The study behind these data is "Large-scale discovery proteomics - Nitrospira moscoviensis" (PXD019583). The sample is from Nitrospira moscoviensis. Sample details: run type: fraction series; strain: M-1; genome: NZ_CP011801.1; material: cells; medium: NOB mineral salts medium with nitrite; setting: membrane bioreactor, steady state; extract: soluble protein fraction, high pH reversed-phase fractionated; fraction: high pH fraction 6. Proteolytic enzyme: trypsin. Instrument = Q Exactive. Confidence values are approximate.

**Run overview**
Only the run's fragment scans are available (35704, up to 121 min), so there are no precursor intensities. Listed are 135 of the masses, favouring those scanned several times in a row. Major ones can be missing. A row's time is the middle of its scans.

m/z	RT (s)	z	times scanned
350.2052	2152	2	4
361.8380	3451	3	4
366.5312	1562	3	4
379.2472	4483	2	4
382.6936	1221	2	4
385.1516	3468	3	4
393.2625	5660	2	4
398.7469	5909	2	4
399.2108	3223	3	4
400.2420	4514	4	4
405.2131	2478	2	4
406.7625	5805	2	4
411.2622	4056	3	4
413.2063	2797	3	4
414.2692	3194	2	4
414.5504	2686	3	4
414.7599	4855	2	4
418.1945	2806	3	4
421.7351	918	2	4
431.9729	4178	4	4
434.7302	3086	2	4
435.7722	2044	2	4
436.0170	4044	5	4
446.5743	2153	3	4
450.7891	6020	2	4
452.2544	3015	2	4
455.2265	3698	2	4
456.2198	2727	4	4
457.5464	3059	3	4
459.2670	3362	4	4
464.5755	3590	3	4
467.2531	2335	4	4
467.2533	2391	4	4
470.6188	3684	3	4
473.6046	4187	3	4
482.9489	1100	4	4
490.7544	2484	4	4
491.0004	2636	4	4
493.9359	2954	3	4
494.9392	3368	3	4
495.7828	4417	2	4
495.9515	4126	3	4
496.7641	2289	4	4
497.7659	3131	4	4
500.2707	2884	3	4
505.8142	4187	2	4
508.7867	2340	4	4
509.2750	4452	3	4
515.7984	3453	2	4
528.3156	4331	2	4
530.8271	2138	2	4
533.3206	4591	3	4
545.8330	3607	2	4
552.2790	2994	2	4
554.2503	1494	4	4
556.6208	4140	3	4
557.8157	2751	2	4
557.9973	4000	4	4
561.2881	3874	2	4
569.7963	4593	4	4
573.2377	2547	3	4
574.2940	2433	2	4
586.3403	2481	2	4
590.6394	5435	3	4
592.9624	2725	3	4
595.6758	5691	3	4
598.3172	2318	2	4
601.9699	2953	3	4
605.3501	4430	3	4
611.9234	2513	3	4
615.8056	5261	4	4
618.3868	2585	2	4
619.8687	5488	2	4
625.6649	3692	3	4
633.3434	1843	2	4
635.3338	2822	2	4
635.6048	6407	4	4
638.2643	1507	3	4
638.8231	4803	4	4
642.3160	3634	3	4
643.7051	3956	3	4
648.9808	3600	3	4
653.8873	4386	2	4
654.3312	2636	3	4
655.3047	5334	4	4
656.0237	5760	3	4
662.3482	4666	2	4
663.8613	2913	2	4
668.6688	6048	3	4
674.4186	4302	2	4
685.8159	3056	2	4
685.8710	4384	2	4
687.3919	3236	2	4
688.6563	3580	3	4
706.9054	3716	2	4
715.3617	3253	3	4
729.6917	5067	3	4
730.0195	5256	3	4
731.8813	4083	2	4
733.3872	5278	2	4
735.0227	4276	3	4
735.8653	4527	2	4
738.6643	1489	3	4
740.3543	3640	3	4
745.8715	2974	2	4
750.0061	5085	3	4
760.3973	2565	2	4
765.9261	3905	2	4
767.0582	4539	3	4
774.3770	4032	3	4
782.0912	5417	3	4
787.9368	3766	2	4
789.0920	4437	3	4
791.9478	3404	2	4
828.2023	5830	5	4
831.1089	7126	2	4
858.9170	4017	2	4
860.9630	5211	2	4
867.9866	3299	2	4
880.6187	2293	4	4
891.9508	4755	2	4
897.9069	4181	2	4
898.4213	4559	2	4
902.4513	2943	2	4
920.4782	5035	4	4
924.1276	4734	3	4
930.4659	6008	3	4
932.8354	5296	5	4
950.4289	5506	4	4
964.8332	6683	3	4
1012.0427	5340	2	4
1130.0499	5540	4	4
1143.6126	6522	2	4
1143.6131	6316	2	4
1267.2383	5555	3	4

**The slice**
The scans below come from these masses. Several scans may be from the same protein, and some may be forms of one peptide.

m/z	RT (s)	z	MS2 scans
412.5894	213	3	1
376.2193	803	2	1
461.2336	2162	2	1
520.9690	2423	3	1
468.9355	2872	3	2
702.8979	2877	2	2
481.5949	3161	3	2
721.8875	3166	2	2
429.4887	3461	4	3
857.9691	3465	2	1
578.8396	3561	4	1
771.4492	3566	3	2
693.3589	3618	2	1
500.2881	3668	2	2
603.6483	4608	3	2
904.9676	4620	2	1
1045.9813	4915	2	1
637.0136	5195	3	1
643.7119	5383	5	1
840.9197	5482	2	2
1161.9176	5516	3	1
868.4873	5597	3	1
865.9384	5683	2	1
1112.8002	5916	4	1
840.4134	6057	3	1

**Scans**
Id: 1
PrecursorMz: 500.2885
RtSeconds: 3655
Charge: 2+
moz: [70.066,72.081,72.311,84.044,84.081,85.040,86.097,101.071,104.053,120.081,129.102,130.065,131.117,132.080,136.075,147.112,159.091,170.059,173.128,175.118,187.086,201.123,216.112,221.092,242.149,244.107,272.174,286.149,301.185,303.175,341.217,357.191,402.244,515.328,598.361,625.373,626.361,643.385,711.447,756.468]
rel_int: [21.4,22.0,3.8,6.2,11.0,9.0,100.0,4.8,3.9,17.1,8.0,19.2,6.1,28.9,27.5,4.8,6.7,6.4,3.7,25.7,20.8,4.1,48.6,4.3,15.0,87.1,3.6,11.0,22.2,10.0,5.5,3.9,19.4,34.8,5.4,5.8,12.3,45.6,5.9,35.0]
Suggested sequence: GWIQLVQR 0.99
Protein: Uncharacterized protein (NITMOv2_0316, A0A0K2G7A8)
What each peak is: 72.081 imm. V, 84.044 imm. Q-NH3, 86.097 imm. L/I, 101.071 imm. Q, 159.091 imm. W, 175.118 y1, 216.112 a2, 242.149 int(IQ), 244.107 b2, 286.149 y2-NH3, 303.175 y2, 341.217 int(QLV), 357.191 b3, 402.244 y3, 515.328 y4, 626.361 y5-NH3, 643.385 y5, 756.468 y6

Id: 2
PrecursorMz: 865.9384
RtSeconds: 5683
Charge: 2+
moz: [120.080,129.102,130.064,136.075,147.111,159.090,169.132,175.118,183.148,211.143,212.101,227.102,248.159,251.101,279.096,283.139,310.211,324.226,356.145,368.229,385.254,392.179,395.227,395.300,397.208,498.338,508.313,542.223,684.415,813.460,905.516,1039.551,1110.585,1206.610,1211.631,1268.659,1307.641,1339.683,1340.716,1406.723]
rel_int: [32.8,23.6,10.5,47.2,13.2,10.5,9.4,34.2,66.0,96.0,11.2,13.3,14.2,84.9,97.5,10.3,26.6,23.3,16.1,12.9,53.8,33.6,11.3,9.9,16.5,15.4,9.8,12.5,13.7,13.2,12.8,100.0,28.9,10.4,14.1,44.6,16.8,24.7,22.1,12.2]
Suggested sequence: DYLAGTAPEEWIPLR 0.99
Protein: Ferredoxin--NAD(+) reductase (NITMOv2_1384, A0A0K2GA10)
What each peak is: 136.075 imm. Y, 159.090 imm. W, 175.118 y1, 183.148 int(IP-CO), 211.143 int(IP), 227.102 int(PE), 251.101 a2, 279.096 b2, 324.226 int(IPL), 356.145 int(PEE), 368.229 y3-NH3, 385.254 y3, 392.179 b3, 498.338 y4, 542.223 int(PEEW), 684.415 y5, 813.460 y6, 1039.551 y8, 1110.585 y9, 1211.631 y10, 1268.659 y11, 1339.683 y12

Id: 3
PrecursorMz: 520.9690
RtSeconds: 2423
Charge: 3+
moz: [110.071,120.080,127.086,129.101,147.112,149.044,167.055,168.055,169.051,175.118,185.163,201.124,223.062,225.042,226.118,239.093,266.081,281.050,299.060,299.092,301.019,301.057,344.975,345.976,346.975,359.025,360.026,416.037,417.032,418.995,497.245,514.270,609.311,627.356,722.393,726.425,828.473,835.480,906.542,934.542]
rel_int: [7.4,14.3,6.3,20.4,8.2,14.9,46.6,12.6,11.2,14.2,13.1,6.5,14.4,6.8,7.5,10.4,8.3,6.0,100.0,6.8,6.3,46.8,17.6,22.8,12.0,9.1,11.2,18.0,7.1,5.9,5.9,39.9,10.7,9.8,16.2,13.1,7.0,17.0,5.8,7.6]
Suggested sequence: RHVDTLLVIPNQR 0.99
Protein: Cell division protein FtsZ (ftsZ, A0A0K2G883)
What each peak is: 110.071 imm. H, 175.118 y1, 497.245 y4-NH3, 514.270 y4, 609.311 b5, 627.356 y5, 722.393 b6, 726.425 y6, 835.480 b7, 934.542 b8

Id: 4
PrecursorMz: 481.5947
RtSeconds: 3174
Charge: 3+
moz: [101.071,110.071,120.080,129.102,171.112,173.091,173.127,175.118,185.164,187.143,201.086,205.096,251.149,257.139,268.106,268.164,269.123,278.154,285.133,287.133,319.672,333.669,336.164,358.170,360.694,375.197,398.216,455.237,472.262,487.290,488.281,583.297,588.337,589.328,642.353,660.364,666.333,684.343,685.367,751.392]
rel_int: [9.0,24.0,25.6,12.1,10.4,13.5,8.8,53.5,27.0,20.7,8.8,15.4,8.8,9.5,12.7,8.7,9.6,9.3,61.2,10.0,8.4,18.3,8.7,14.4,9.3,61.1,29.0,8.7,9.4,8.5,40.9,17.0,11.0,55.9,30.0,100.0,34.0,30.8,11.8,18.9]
Suggested sequence: FHLGQTVATIAER 0.99
Protein: Ferredoxin--NAD(+) reductase (NITMOv2_1384, A0A0K2GA10)
What each peak is: 101.071 imm. Q, 110.071 imm. H, 120.080 imm. F, 171.112 int(LG), 173.091 int(AT), 175.118 y1, 201.086 int(AE), 251.149 int(HL), 257.139 a2, 285.133 b2, 287.133 y2-NH3, 333.669 b6-H2O^2, 358.170 y3-NH3, 375.197 y3, 398.216 b3, 455.237 b4, 488.281 y4, 583.297 b5, 589.328 y5, 642.353 y6-H2O, 660.364 y6, 666.333 b6-H2O, 684.343 b6

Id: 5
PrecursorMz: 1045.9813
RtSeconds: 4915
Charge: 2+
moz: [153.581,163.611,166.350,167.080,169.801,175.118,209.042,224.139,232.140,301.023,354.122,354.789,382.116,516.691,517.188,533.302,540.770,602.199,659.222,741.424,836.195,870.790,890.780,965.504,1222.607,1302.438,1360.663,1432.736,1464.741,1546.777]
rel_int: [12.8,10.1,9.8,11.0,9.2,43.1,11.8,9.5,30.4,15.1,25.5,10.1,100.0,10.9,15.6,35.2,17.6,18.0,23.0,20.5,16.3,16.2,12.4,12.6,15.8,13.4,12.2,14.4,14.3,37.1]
Suggested sequence: C[Pyro-carbamidomethyl]THYGGPLEQGLFDGTTVR 0.40
Protein: Ferredoxin--NAD(+) reductase (NITMOv2_1384, A0A0K2GA10), if the peptide is right
What each peak is: 175.118 y1, 354.122 a3, 382.116 b3, 533.302 y5, 602.199 b5, 659.222 b6, 965.504 y9, 1222.607 y11, 1432.736 y13, 1546.777 y15

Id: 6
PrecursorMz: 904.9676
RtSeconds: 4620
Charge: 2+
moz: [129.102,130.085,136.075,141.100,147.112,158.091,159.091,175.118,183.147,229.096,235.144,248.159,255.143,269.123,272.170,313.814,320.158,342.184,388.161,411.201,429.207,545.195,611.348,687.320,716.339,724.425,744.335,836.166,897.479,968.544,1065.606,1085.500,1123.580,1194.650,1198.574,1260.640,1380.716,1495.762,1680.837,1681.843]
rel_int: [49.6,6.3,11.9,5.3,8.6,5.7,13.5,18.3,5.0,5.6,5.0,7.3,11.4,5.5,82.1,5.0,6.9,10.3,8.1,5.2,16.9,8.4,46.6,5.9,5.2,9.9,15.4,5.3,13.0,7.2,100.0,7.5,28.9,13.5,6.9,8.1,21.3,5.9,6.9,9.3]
Suggested sequence: KAGGDWEPMLLPIEPR 0.99
Protein: Uncharacterized protein (NITMOv2_0580, A0A0K2G7S0)
What each peak is: 158.091 y1-NH3, 159.091 imm. W, 175.118 y1, 255.143 y2-NH3, 272.170 y2, 342.184 int(PML), 411.201 b5-H2O, 429.207 b5, 611.348 y5, 724.425 y6, 744.335 b7, 968.544 y8, 1065.606 y9, 1085.500 b10, 1194.650 y10, 1198.574 b11, 1380.716 y11, 1495.762 y12, 1680.837 y15, 1681.843 y15+i

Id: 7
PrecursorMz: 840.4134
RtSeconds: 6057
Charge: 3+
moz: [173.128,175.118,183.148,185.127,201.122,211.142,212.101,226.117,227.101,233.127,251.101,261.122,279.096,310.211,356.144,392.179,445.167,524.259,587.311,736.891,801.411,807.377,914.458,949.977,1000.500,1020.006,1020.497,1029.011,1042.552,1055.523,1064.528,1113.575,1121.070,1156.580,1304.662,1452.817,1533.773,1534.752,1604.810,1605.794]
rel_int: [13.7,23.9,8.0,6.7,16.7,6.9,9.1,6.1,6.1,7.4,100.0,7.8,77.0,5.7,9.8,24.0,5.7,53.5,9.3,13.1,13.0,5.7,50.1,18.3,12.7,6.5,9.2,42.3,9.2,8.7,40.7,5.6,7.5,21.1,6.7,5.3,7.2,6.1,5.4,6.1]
Relative to scan 2, this peptide measures about 788.36 Da heavier. Shared peaks include that scan's b2, b3 and y1.
Suggested sequence: DYLAGTAPEEWIPLRAPDWYR 0.99
Protein: Ferredoxin--NAD(+) reductase (NITMOv2_1384, A0A0K2GA10)
What each peak is: 175.118 y1, 183.148 int(IP-CO), 185.127 int(LA), 211.142 int(IP), 227.101 int(PE), 251.101 a2, 279.096 b2, 356.144 int(PEE), 392.179 b3, 445.167 int(EEW), 524.259 y3, 587.311 y9^2, 736.891 y11^2, 801.411 y12^2, 807.377 y6, 914.458 y14^2, 949.977 y15^2, 1000.500 y16^2, 1020.006 y17-H2O^2, 1020.497 y17-NH3^2, 1029.011 y17^2, 1055.523 y18-H2O^2, 1064.528 y18^2, 1121.070 y19^2, 1156.580 y9-NH3

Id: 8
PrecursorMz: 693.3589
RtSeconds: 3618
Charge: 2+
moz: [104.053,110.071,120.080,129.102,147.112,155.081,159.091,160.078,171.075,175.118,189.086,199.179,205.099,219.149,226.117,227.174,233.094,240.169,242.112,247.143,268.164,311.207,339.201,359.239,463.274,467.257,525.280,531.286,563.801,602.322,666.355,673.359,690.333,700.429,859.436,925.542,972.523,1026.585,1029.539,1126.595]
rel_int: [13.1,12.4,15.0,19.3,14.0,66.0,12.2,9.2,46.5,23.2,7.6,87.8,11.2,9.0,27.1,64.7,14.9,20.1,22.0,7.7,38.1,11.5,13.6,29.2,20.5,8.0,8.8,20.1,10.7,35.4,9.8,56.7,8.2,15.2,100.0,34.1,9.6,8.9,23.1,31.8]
Suggested sequence: TSAPGIWAAGDIAR 0.99
Protein: Ferredoxin--NAD(+) reductase (NITMOv2_1384, A0A0K2GA10)
What each peak is: 155.081 int(PG), 159.091 imm. W, 171.075 b2-H2O, 175.118 y1, 189.086 b2, 226.117 int(APG), 242.112 b3-H2O, 268.164 int(PGI), 339.201 int(APGI), 359.239 y3, 525.280 int(PGIWA), 531.286 y5, 563.801 y11^2, 602.322 y6, 673.359 y7, 859.436 y8, 972.523 y9, 1029.539 y10, 1126.595 y11

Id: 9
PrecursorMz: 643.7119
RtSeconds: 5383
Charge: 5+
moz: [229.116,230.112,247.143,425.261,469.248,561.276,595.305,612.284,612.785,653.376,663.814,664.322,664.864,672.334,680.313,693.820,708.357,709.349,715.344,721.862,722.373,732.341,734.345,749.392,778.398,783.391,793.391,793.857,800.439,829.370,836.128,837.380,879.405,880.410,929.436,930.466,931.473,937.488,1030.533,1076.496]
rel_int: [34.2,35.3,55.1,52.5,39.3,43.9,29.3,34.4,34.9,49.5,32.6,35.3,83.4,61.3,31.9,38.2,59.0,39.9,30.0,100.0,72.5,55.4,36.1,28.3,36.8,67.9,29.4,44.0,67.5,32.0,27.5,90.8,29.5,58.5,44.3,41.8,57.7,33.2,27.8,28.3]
Suggested sequence: RGEAFFEKEEYAEALVEYNHFLDLHR picked at isotope +2 0.99
Protein: Outer membrane lipoprotein BamD-like domain-containing protein (NITMOv2_0710, A0A0K2G847)
What each peak is: 229.116 int(VE), 425.261 y3, 469.248 y7^2, 561.276 b5, 612.284 b10^2, 612.785 b10^2+i, 653.376 y5, 663.814 y10-NH3^2, 672.334 y10^2, 693.820 b11^2, 708.357 b6, 721.862 y11^2, 778.398 y12^2, 793.857 b13^2, 800.439 y6, 829.370 b14^2, 837.380 b7, 937.488 y7, 1076.496 b9-H2O

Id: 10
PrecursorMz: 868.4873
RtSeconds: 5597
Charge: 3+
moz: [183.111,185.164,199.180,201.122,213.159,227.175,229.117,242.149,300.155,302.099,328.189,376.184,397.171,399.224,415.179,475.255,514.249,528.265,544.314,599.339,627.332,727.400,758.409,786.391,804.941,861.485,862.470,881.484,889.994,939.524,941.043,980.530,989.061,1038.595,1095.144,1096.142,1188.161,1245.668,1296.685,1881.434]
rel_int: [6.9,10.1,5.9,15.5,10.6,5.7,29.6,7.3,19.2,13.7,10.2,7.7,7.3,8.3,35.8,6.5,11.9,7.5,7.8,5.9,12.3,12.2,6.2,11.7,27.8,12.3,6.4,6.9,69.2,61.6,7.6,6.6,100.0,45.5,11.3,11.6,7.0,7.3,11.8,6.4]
Suggested sequence: LDADLVVVGIGVRPNVELAEQAGLR 0.99
Protein: Ferredoxin--NAD(+) reductase (NITMOv2_1384, A0A0K2GA10)
What each peak is: 185.164 int(LV-CO), 201.122 a2, 213.159 int(LV), 229.117 b2, 242.149 int(AGL), 300.155 b3, 302.099 int(DAD), 397.171 b4-H2O, 399.224 int(ADLV), 415.179 b4, 528.265 b5, 544.314 y5, 599.339 a6, 627.332 b6, 804.941 y15^2, 861.485 y16^2, 862.470 parent-H2O^3, 881.484 y17-NH3^2, 889.994 y17^2, 939.524 y18^2, 989.061 y19^2, 1038.595 y20^2, 1095.144 y21^2, 1188.161 y23^2, 1245.668 y24^2, 1296.685 y12

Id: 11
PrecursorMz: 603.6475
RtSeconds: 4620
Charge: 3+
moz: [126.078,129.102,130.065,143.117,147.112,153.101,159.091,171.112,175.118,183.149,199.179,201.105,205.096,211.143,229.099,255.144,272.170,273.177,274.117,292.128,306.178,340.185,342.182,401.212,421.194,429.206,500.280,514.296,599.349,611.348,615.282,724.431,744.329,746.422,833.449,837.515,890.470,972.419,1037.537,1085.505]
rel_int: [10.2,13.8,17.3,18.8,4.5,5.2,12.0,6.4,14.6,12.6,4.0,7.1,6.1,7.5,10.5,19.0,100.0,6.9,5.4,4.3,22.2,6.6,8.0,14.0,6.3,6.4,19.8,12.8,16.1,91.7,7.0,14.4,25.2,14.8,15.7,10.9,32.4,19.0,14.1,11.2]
The same neutral mass as scan 6, in a different charge state and at about the same time. Shared peaks include scan 6's b5, b7, b10, y1, y2, y5 and y6.
Suggested sequence: KAGGDWEPMLLPIEPR 0.99
Protein: Uncharacterized protein (NITMOv2_0580, A0A0K2G7S0)
What each peak is: 159.091 imm. W, 175.118 y1, 183.149 int(LP-CO), 201.105 int(PM-CO), 211.143 int(LP), 229.099 int(PM), 255.144 y2-NH3, 272.170 y2, 306.178 y5^2, 340.185 int(PIE), 342.182 int(PML), 401.212 y3, 421.194 b8^2, 429.206 b5, 514.296 y4, 611.348 y5, 615.282 b6, 724.431 y6, 744.329 b7, 837.515 y7, 972.419 b9, 1085.505 b10

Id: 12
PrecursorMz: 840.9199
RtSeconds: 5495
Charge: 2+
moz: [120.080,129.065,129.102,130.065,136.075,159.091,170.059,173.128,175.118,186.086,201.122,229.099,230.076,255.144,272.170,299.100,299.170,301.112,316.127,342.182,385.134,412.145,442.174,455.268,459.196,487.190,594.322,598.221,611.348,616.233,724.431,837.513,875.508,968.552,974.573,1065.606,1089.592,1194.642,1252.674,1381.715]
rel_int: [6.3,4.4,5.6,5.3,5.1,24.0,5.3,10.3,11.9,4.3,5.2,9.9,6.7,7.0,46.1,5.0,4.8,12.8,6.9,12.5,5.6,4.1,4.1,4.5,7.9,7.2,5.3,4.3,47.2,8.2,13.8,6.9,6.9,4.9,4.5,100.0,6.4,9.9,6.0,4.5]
Relative to scan 6, this peptide measures about 128.10 Da lighter. Recurring here: scan 6's y1, y2, y5, y6, y8, y9 and y10. Moved by the same mass: scan 6's b5 to 301.112 (b4 here), b7 to 616.233 (b6 here).
Suggested sequence: AGGDWEPMLLPIEPR 0.99
Protein: Uncharacterized protein (NITMOv2_0580, A0A0K2G7S0)
What each peak is: 129.065 b2, 159.091 imm. W, 175.118 y1, 186.086 b3, 229.099 int(PM), 230.076 int(GGD), 255.144 y2-NH3, 272.170 y2, 301.112 b4, 316.127 int(WE), 342.182 int(PML), 455.268 int(PMLL), 459.196 a5, 487.190 b5, 594.322 y5-NH3, 598.221 b6-H2O, 611.348 y5, 616.233 b6, 724.431 y6, 837.513 y7, 968.552 y8, 1065.606 y9, 1194.642 y10

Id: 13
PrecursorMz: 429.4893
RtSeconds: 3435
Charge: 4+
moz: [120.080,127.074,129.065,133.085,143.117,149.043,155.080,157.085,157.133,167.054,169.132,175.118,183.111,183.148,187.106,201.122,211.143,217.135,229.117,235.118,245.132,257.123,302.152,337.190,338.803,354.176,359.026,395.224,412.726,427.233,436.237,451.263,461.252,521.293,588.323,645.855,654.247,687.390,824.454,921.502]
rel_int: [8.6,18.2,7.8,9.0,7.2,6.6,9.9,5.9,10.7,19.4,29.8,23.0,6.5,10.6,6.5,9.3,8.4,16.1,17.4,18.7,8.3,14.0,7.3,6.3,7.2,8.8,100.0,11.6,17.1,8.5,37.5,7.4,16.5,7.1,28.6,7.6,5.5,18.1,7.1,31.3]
Suggested sequence: LDVPGAQLPHVHYLR 0.99
Protein: Ferredoxin--NAD(+) reductase (NITMOv2_1384, A0A0K2GA10)
What each peak is: 175.118 y1, 201.122 a2, 229.117 b2, 257.123 int(GAQ), 354.176 int(PGAQ), 412.726 y6^2, 451.263 y3, 461.252 y7^2, 588.323 y4, 645.855 y11^2, 687.390 y5, 824.454 y6, 921.502 y7

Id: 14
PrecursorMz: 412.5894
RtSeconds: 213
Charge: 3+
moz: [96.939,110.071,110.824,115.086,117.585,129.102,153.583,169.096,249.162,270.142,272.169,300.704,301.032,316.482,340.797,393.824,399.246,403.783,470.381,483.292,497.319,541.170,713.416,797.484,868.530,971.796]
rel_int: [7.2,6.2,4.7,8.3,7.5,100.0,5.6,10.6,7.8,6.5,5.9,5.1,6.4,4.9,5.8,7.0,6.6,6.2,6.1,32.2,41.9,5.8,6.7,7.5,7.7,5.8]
Suggested sequence: AAKPATAKPKPR 0.90
Protein: Acyl carrier protein (acpP, A0A0K2GBD2)
What each peak is: 115.086 a2, 249.162 y4^2, 270.142 int(PAT), 272.169 y2, 399.246 y7^2, 483.292 y9^2, 497.319 y4, 797.484 y7, 868.530 y8

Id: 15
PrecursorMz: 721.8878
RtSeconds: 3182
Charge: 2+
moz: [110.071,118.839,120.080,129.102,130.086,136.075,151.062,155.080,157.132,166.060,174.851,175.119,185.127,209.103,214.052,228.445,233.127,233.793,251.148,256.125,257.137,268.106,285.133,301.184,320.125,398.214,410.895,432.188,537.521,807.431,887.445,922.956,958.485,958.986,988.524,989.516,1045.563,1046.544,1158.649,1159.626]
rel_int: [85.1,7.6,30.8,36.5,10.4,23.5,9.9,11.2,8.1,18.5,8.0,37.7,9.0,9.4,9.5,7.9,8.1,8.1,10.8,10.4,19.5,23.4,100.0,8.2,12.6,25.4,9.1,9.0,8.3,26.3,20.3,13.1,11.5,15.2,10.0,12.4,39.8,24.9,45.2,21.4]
Same neutral mass as scan 4, in a different charge state and at about the same time. Shared peaks include that scan's b2, b3 and y1.
Suggested sequence: FHLGQTVATIAER 0.90
Protein: Ferredoxin--NAD(+) reductase (NITMOv2_1384, A0A0K2GA10)
What each peak is: 110.071 imm. H, 120.080 imm. F, 157.132 int(IA-CO), 175.119 y1, 185.127 int(IA), 251.148 int(HL), 257.137 a2, 285.133 b2, 398.214 b3, 988.524 y9, 1045.563 y10, 1158.649 y11

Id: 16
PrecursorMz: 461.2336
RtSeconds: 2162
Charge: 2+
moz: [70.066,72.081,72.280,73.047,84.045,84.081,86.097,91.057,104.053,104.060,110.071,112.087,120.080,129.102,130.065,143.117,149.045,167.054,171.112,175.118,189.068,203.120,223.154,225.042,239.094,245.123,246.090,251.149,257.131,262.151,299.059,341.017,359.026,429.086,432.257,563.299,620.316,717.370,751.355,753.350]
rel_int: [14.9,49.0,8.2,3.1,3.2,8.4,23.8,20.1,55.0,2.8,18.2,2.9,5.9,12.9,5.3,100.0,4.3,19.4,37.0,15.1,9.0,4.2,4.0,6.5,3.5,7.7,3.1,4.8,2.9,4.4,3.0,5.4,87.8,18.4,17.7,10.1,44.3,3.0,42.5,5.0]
Suggested sequence: AVMGMGISR 0.99
Protein: Cell division protein FtsZ (ftsZ, A0A0K2G883)
What each peak is: 72.081 imm. V, 86.097 imm. L/I, 104.053 imm. M, 112.087 imm. R-NH3, 143.117 a2, 171.112 b2, 175.118 y1, 189.068 int(MG), 245.123 y2-NH3, 246.090 int(GMG), 262.151 y2, 432.257 y4, 563.299 y5, 620.316 y6, 751.355 y7

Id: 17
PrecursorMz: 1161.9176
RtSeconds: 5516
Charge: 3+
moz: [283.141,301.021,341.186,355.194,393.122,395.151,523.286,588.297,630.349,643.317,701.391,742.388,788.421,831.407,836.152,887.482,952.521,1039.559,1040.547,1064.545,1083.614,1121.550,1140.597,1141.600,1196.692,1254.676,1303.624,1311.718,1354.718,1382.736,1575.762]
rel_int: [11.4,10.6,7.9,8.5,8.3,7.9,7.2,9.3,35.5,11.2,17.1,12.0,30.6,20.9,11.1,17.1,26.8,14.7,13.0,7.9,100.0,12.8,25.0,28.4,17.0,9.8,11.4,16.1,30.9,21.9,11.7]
Suggested sequence: KSDASVAFSDIGPTAGAGN[Deamidated]GPSLADLPVVSAPSGTLR 0.85
Protein: Outer membrane lipoprotein BamD-like domain-containing protein (NITMOv2_0710, A0A0K2G847)
What each peak is: 355.194 int(GPSL), 588.297 b6, 630.349 y6, 701.391 y7, 788.421 y8, 887.482 y9, 1083.614 y11, 1121.550 b11, 1196.692 y12, 1311.718 y13, 1382.736 y14, 1575.762 b17

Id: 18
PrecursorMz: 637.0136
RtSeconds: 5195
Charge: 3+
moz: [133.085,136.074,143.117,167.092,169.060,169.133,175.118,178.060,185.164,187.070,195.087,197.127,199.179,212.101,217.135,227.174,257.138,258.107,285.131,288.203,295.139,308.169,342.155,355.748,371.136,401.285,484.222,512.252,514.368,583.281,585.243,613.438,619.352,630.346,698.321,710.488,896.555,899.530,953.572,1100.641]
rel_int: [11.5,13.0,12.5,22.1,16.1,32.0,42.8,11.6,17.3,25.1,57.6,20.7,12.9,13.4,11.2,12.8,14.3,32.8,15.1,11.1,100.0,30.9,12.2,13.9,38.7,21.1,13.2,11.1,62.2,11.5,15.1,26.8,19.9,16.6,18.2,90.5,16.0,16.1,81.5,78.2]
Suggested sequence: EGAMLLGHFGGEPVLLIR 0.99
Protein: Ferredoxin--NAD(+) reductase (NITMOv2_1384, A0A0K2GA10)
What each peak is: 167.092 int(GH-CO), 169.060 b2-H2O, 169.133 int(PV-CO), 175.118 y1, 187.070 b2, 195.087 int(GH), 197.127 int(PV), 199.179 int(LL-CO), 227.174 int(LL), 257.138 int(HF-CO), 258.107 b3, 285.131 int(HF), 288.203 y2, 308.169 int(LGH), 342.155 int(GHF), 355.748 y6^2, 371.136 b4-H2O, 401.285 y3, 484.222 b5-H2O, 514.368 y4, 613.438 y5, 619.352 y11^2, 710.488 y6, 896.555 y8, 953.572 y9, 1100.641 y10

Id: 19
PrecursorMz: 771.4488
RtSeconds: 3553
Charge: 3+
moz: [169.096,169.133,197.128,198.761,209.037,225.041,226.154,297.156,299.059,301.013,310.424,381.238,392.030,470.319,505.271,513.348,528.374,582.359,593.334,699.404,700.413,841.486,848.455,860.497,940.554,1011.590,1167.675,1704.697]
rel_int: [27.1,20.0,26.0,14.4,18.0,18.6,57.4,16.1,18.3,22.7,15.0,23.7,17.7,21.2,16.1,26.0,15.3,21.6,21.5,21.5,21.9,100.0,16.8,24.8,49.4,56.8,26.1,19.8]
Suggested sequence: APKPAQPVLATAGVAVAAADRPLK 0.90
Protein: Cell division protein FtsZ (ftsZ, A0A0K2G883)
What each peak is: 169.096 b2, 169.133 int(PV-CO), 197.128 int(PV), 226.154 int(PK), 297.156 int(PAQ), 513.348 y4, 593.334 b6, 699.404 y6, 841.486 y8, 860.497 y18^2, 940.554 y9, 1011.590 y10, 1167.675 y12

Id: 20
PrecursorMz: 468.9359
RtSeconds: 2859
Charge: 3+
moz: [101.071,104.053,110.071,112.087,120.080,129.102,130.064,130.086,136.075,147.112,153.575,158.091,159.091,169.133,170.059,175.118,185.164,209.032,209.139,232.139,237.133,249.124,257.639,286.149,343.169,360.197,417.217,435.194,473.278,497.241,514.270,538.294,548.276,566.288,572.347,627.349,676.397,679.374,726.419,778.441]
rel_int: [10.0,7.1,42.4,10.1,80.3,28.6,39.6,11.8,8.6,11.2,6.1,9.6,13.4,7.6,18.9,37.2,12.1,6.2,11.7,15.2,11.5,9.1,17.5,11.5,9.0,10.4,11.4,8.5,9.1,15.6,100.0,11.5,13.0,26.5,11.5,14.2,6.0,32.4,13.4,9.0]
Relative to scan 3, this peptide measures about 156.10 Da lighter. Shared peaks include scan 3's y1, y4, y5 and y6. Moved by the same mass: scan 3's b6 to 566.288 (b5 here), b7 to 679.374 (b6 here), b8 to 778.441 (b7 here).
Suggested sequence: HVDTLLVIPNQR 0.99
Protein: Cell division protein FtsZ (ftsZ, A0A0K2G883)
What each peak is: 101.071 imm. Q, 110.071 imm. H, 112.087 imm. R-NH3, 158.091 y1-NH3, 175.118 y1, 209.139 a2, 237.133 b2, 249.124 y4-NH3^2, 257.639 y4^2, 286.149 y2-NH3, 417.217 y3, 435.194 b4-H2O, 497.241 y4-NH3, 514.270 y4, 538.294 a5, 548.276 b5-H2O, 566.288 b5, 627.349 y5, 679.374 b6, 726.419 y6, 778.441 b7

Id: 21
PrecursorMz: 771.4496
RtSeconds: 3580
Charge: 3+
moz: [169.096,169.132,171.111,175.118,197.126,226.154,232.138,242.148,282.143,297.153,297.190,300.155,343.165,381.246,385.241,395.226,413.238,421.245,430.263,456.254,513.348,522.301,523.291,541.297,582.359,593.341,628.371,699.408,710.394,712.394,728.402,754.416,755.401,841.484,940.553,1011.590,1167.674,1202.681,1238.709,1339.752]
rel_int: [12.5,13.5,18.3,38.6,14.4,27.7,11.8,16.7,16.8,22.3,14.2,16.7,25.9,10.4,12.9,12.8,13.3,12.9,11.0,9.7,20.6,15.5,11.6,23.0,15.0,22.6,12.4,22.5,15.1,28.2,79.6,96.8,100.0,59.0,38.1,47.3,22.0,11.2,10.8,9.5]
Same precursor as scan 19 and at about the same time. Recurring here: that scan's b2, b6, y4, y6, y8, y9, y10 and y12.
Suggested sequence: APKPAQPVLATAGVAVAAADRPLK 0.99
Protein: Cell division protein FtsZ (ftsZ, A0A0K2G883)
What each peak is: 169.096 b2, 242.148 int(AVA), 297.153 int(PAQ), 297.190 b3, 381.246 int(PVLA), 385.241 int(VLAT), 395.226 b8^2, 421.245 y8^2, 513.348 y4, 522.301 int(PKPAQ), 593.341 b6, 628.371 y5, 699.408 y6, 841.484 y8, 940.553 y9, 1011.590 y10, 1167.674 y12, 1202.681 b13, 1238.709 y13, 1339.752 y14

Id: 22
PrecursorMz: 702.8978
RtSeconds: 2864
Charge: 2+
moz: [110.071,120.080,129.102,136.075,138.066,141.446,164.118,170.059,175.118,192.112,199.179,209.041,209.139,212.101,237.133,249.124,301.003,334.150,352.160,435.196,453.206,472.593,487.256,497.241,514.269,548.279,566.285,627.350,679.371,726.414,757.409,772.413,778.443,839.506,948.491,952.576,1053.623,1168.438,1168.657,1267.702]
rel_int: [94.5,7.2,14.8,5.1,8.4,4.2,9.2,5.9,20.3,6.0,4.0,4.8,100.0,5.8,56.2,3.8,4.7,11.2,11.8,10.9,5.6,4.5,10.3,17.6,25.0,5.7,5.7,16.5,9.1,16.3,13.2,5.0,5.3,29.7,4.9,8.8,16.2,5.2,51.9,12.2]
The same neutral mass as scan 20, in a different charge state and at about the same time. Shared peaks include scan 20's b2, b5, b6, b7, y1, y4, y5 and y6.
Suggested sequence: HVDTLLVIPNQR 0.99
Protein: Cell division protein FtsZ (ftsZ, A0A0K2G883)
What each peak is: 110.071 imm. H, 175.118 y1, 209.139 a2, 212.101 int(PN), 237.133 b2, 334.150 b3-H2O, 352.160 b3, 435.196 b4-H2O, 453.206 b4, 497.241 y4-NH3, 514.269 y4, 548.279 b5-H2O, 566.285 b5, 627.350 y5, 679.371 b6, 726.414 y6, 778.443 b7, 839.506 y7, 952.576 y8, 1053.623 y9, 1168.657 y10, 1267.702 y11

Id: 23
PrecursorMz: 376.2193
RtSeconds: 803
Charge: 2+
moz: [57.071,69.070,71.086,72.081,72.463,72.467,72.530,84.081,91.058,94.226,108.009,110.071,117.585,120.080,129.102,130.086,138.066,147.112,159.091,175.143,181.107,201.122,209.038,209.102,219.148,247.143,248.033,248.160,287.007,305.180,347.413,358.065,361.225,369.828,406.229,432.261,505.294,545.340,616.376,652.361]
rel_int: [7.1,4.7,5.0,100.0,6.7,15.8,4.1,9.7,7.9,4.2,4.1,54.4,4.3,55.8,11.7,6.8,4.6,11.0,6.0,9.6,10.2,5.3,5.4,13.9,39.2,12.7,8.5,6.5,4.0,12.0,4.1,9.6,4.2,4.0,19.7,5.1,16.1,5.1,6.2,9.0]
Suggested sequence: VFVTGTK 0.99
Protein: Ferredoxin--NAD(+) reductase (NITMOv2_1384, A0A0K2GA10)
What each peak is: 72.081 imm. V, 84.081 imm. K-NH3, 120.080 imm. F, 129.102 y1-H2O, 130.086 y1-NH3, 147.112 y1, 201.122 int(VT), 219.148 a2, 247.143 b2, 248.160 y2, 305.180 y3, 406.229 y4, 505.294 y5, 652.361 y6

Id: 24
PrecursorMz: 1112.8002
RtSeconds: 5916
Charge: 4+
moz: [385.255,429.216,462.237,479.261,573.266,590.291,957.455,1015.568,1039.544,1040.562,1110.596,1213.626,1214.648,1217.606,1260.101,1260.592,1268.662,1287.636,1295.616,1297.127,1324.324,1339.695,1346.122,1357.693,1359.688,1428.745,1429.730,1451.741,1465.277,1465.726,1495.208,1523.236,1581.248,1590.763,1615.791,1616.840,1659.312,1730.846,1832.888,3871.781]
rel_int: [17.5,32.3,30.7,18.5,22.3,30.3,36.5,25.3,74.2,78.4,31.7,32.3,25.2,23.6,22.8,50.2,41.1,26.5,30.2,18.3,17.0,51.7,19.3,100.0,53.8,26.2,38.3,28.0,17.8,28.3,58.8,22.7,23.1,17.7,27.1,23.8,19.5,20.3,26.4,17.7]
Relative to scan 2, the neutral mass is about 2717.31 Da heavier. Recurring here: scan 2's y3, y8, y9, y11 and y12.
Suggested sequence: LGYQQPVTMISADDAGPYDRPNISKDYLAGTAPEEWIPLR 0.90
Protein: Ferredoxin--NAD(+) reductase (NITMOv2_1384, A0A0K2GA10)
What each peak is: 385.255 y3, 429.216 int(EWI), 462.237 b4, 573.266 b5-NH3, 590.291 b5, 1039.544 y8, 1110.596 y9, 1213.626 y21^2, 1268.662 y11, 1295.616 b24^2, 1339.695 y12, 1359.688 b25^2, 1429.730 y25^2, 1590.763 b15, 1615.791 y29^2, 1659.312 y30^2, 1730.846 y15

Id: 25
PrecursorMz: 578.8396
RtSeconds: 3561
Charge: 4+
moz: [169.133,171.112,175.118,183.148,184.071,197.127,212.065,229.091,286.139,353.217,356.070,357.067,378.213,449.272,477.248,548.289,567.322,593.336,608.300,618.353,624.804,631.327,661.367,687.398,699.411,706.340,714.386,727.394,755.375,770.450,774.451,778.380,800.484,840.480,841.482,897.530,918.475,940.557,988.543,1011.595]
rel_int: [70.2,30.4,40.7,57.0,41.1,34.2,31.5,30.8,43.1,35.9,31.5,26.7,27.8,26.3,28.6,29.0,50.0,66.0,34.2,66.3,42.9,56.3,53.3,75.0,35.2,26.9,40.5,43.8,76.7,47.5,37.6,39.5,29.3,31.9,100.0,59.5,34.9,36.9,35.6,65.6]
Same neutral mass as scan 21, in a different charge state and at about the same time. Recurring here: scan 21's b6, y6, y8, y9 and y10.
Suggested sequence: APKPAQPVLATAGVAVAAADRPLK 0.90
Protein: Cell division protein FtsZ (ftsZ, A0A0K2G883)
What each peak is: 593.336 b6, 699.411 y6, 770.450 y7, 841.482 y8, 940.557 y9, 1011.595 y10

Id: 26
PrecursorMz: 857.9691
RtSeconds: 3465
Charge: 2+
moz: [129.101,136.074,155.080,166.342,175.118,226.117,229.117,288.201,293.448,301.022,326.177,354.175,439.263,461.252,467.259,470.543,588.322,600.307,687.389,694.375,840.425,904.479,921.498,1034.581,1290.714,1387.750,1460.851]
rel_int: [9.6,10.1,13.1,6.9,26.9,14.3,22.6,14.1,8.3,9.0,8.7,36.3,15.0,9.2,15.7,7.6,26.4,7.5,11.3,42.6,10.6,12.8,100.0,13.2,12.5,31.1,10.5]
The same neutral mass as scan 13, at another charge. Shared peaks include scan 13's b2, y1, y4, y5, y7 and y7^2.
Suggested sequence: LDVPGAQLPHVHYLR 0.99
Protein: Ferredoxin--NAD(+) reductase (NITMOv2_1384, A0A0K2GA10)
What each peak is: 136.074 imm. Y, 155.080 int(PG), 175.118 y1, 226.117 int(PGA), 229.117 b2, 288.201 y2, 354.175 int(PGAQ), 461.252 y7^2, 467.259 int(PGAQL), 588.322 y4, 687.389 y5, 694.375 y12^2, 904.479 y7-NH3, 921.498 y7, 1034.581 y8, 1387.750 y12

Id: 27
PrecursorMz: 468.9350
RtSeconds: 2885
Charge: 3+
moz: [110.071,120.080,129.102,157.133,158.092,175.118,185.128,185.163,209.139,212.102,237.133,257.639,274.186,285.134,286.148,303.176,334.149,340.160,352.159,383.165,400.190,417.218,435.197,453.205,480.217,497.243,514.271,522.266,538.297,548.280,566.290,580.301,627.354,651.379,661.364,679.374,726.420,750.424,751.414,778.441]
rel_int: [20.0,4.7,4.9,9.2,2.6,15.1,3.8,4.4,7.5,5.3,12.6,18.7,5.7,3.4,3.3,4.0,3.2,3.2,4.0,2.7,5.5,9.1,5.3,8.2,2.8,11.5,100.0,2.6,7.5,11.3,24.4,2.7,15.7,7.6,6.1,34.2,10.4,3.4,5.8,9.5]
Same neutral mass as scan 22, at another charge and at about the same time. Shared peaks include that scan's b4, b5, b6, b7, y1, y4, y5 and y6.
Suggested sequence: HVDTLLVIPNQR 0.99
Protein: Cell division protein FtsZ (ftsZ, A0A0K2G883)
What each peak is: 110.071 imm. H, 158.092 y1-NH3, 175.118 y1, 209.139 a2, 212.102 int(PN), 237.133 b2, 257.639 y4^2, 286.148 y2-NH3, 303.176 y2, 334.149 b3-H2O, 340.160 int(PNQ), 352.159 b3, 400.190 y3-NH3, 417.218 y3, 435.197 b4-H2O, 453.205 b4, 497.243 y4-NH3, 514.271 y4, 538.297 a5, 548.280 b5-H2O, 566.290 b5, 627.354 y5, 651.379 a6, 661.364 b6-H2O, 679.374 b6, 726.420 y6, 778.441 b7

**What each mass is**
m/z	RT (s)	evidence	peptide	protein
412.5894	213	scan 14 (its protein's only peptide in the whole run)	AAKPATAKPKPR	acpP (rests on one peptide)
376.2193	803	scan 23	VFVTGTK	Ferredoxin--NAD(+) reductase (A0A0K2GA10)
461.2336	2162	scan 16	AVMGMGISR	ftsZ
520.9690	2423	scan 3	RHVDTLLVIPNQR	ftsZ
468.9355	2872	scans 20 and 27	HVDTLLVIPNQR	ftsZ
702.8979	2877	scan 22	HVDTLLVIPNQR	ftsZ
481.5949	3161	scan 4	FHLGQTVATIAER	Ferredoxin--NAD(+) reductase (A0A0K2GA10)
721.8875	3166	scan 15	FHLGQTVATIAER	Ferredoxin--NAD(+) reductase (A0A0K2GA10)
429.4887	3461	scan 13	LDVPGAQLPHVHYLR	Ferredoxin--NAD(+) reductase (A0A0K2GA10)
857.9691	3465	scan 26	LDVPGAQLPHVHYLR	Ferredoxin--NAD(+) reductase (A0A0K2GA10)
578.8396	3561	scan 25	APKPAQPVLATAGVAVAAADRPLK	ftsZ
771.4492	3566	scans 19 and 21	APKPAQPVLATAGVAVAAADRPLK	ftsZ
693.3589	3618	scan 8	TSAPGIWAAGDIAR	Ferredoxin--NAD(+) reductase (A0A0K2GA10)
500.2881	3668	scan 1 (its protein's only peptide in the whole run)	GWIQLVQR	Uncharacterized protein (A0A0K2G7A8) (rests on one peptide)
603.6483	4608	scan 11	KAGGDWEPMLLPIEPR	Uncharacterized protein (A0A0K2G7S0)
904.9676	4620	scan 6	KAGGDWEPMLLPIEPR	Uncharacterized protein (A0A0K2G7S0)
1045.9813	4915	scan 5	C[Pyro-carbamidomethyl]THYGGPLEQGLFDGTTVR (only a guess)	Ferredoxin--NAD(+) reductase (A0A0K2GA10), if the peptide is right
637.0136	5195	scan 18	EGAMLLGHFGGEPVLLIR	Ferredoxin--NAD(+) reductase (A0A0K2GA10)
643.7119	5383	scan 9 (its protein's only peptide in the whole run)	RGEAFFEKEEYAEALVEYNHFLDLHR picked at isotope +2	Outer membrane lipoprotein BamD-like domain-containing protein (A0A0K2G847) (rests on one peptide)
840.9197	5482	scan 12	AGGDWEPMLLPIEPR	Uncharacterized protein (A0A0K2G7S0)
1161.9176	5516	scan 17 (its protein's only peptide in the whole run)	KSDASVAFSDIGPTAGAGN[Deamidated]GPSLADLPVVSAPSGTLR	Outer membrane lipoprotein BamD-like domain-containing protein (A0A0K2G847) (rests on one peptide)
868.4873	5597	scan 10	LDADLVVVGIGVRPNVELAEQAGLR	Ferredoxin--NAD(+) reductase (A0A0K2GA10)
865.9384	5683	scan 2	DYLAGTAPEEWIPLR	Ferredoxin--NAD(+) reductase (A0A0K2GA10)
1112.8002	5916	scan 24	LGYQQPVTMISADDAGPYDRPNISKDYLAGTAPEEWIPLR	Ferredoxin--NAD(+) reductase (A0A0K2GA10)
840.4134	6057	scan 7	DYLAGTAPEEWIPLRAPDWYR	Ferredoxin--NAD(+) reductase (A0A0K2GA10)

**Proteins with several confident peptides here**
- Scans 2, 4, 7, 8, 10, 13, 15, 18, 23, 24 and 26: 9 peptides of Ferredoxin--NAD(+) reductase (NITMOv2_1384, A0A0K2GA10). These scans cover residues 26-43, 109-115, 150-195, 241-255, 329-341, 351-375 and 388-401 of its 519 residues. Scan 5 may belong here too.
- Scans 3, 16, 19, 20, 21, 22, 25 and 27: 4 peptides of Cell division protein FtsZ (ftsZ, A0A0K2G883). These scans cover residues 156-168, 224-232 and 336-359 of its 399 residues.
- Scans 6, 11 and 12: 2 peptides of Uncharacterized protein (NITMOv2_0580, A0A0K2G7S0). These scans cover residues 5-20 of its 96 residues.
- Scans 9 and 17: 2 peptides of Outer membrane lipoprotein BamD-like domain-containing protein (NITMOv2_0710, A0A0K2G847). These scans cover residues 59-84 and 244-280 of its 300 residues.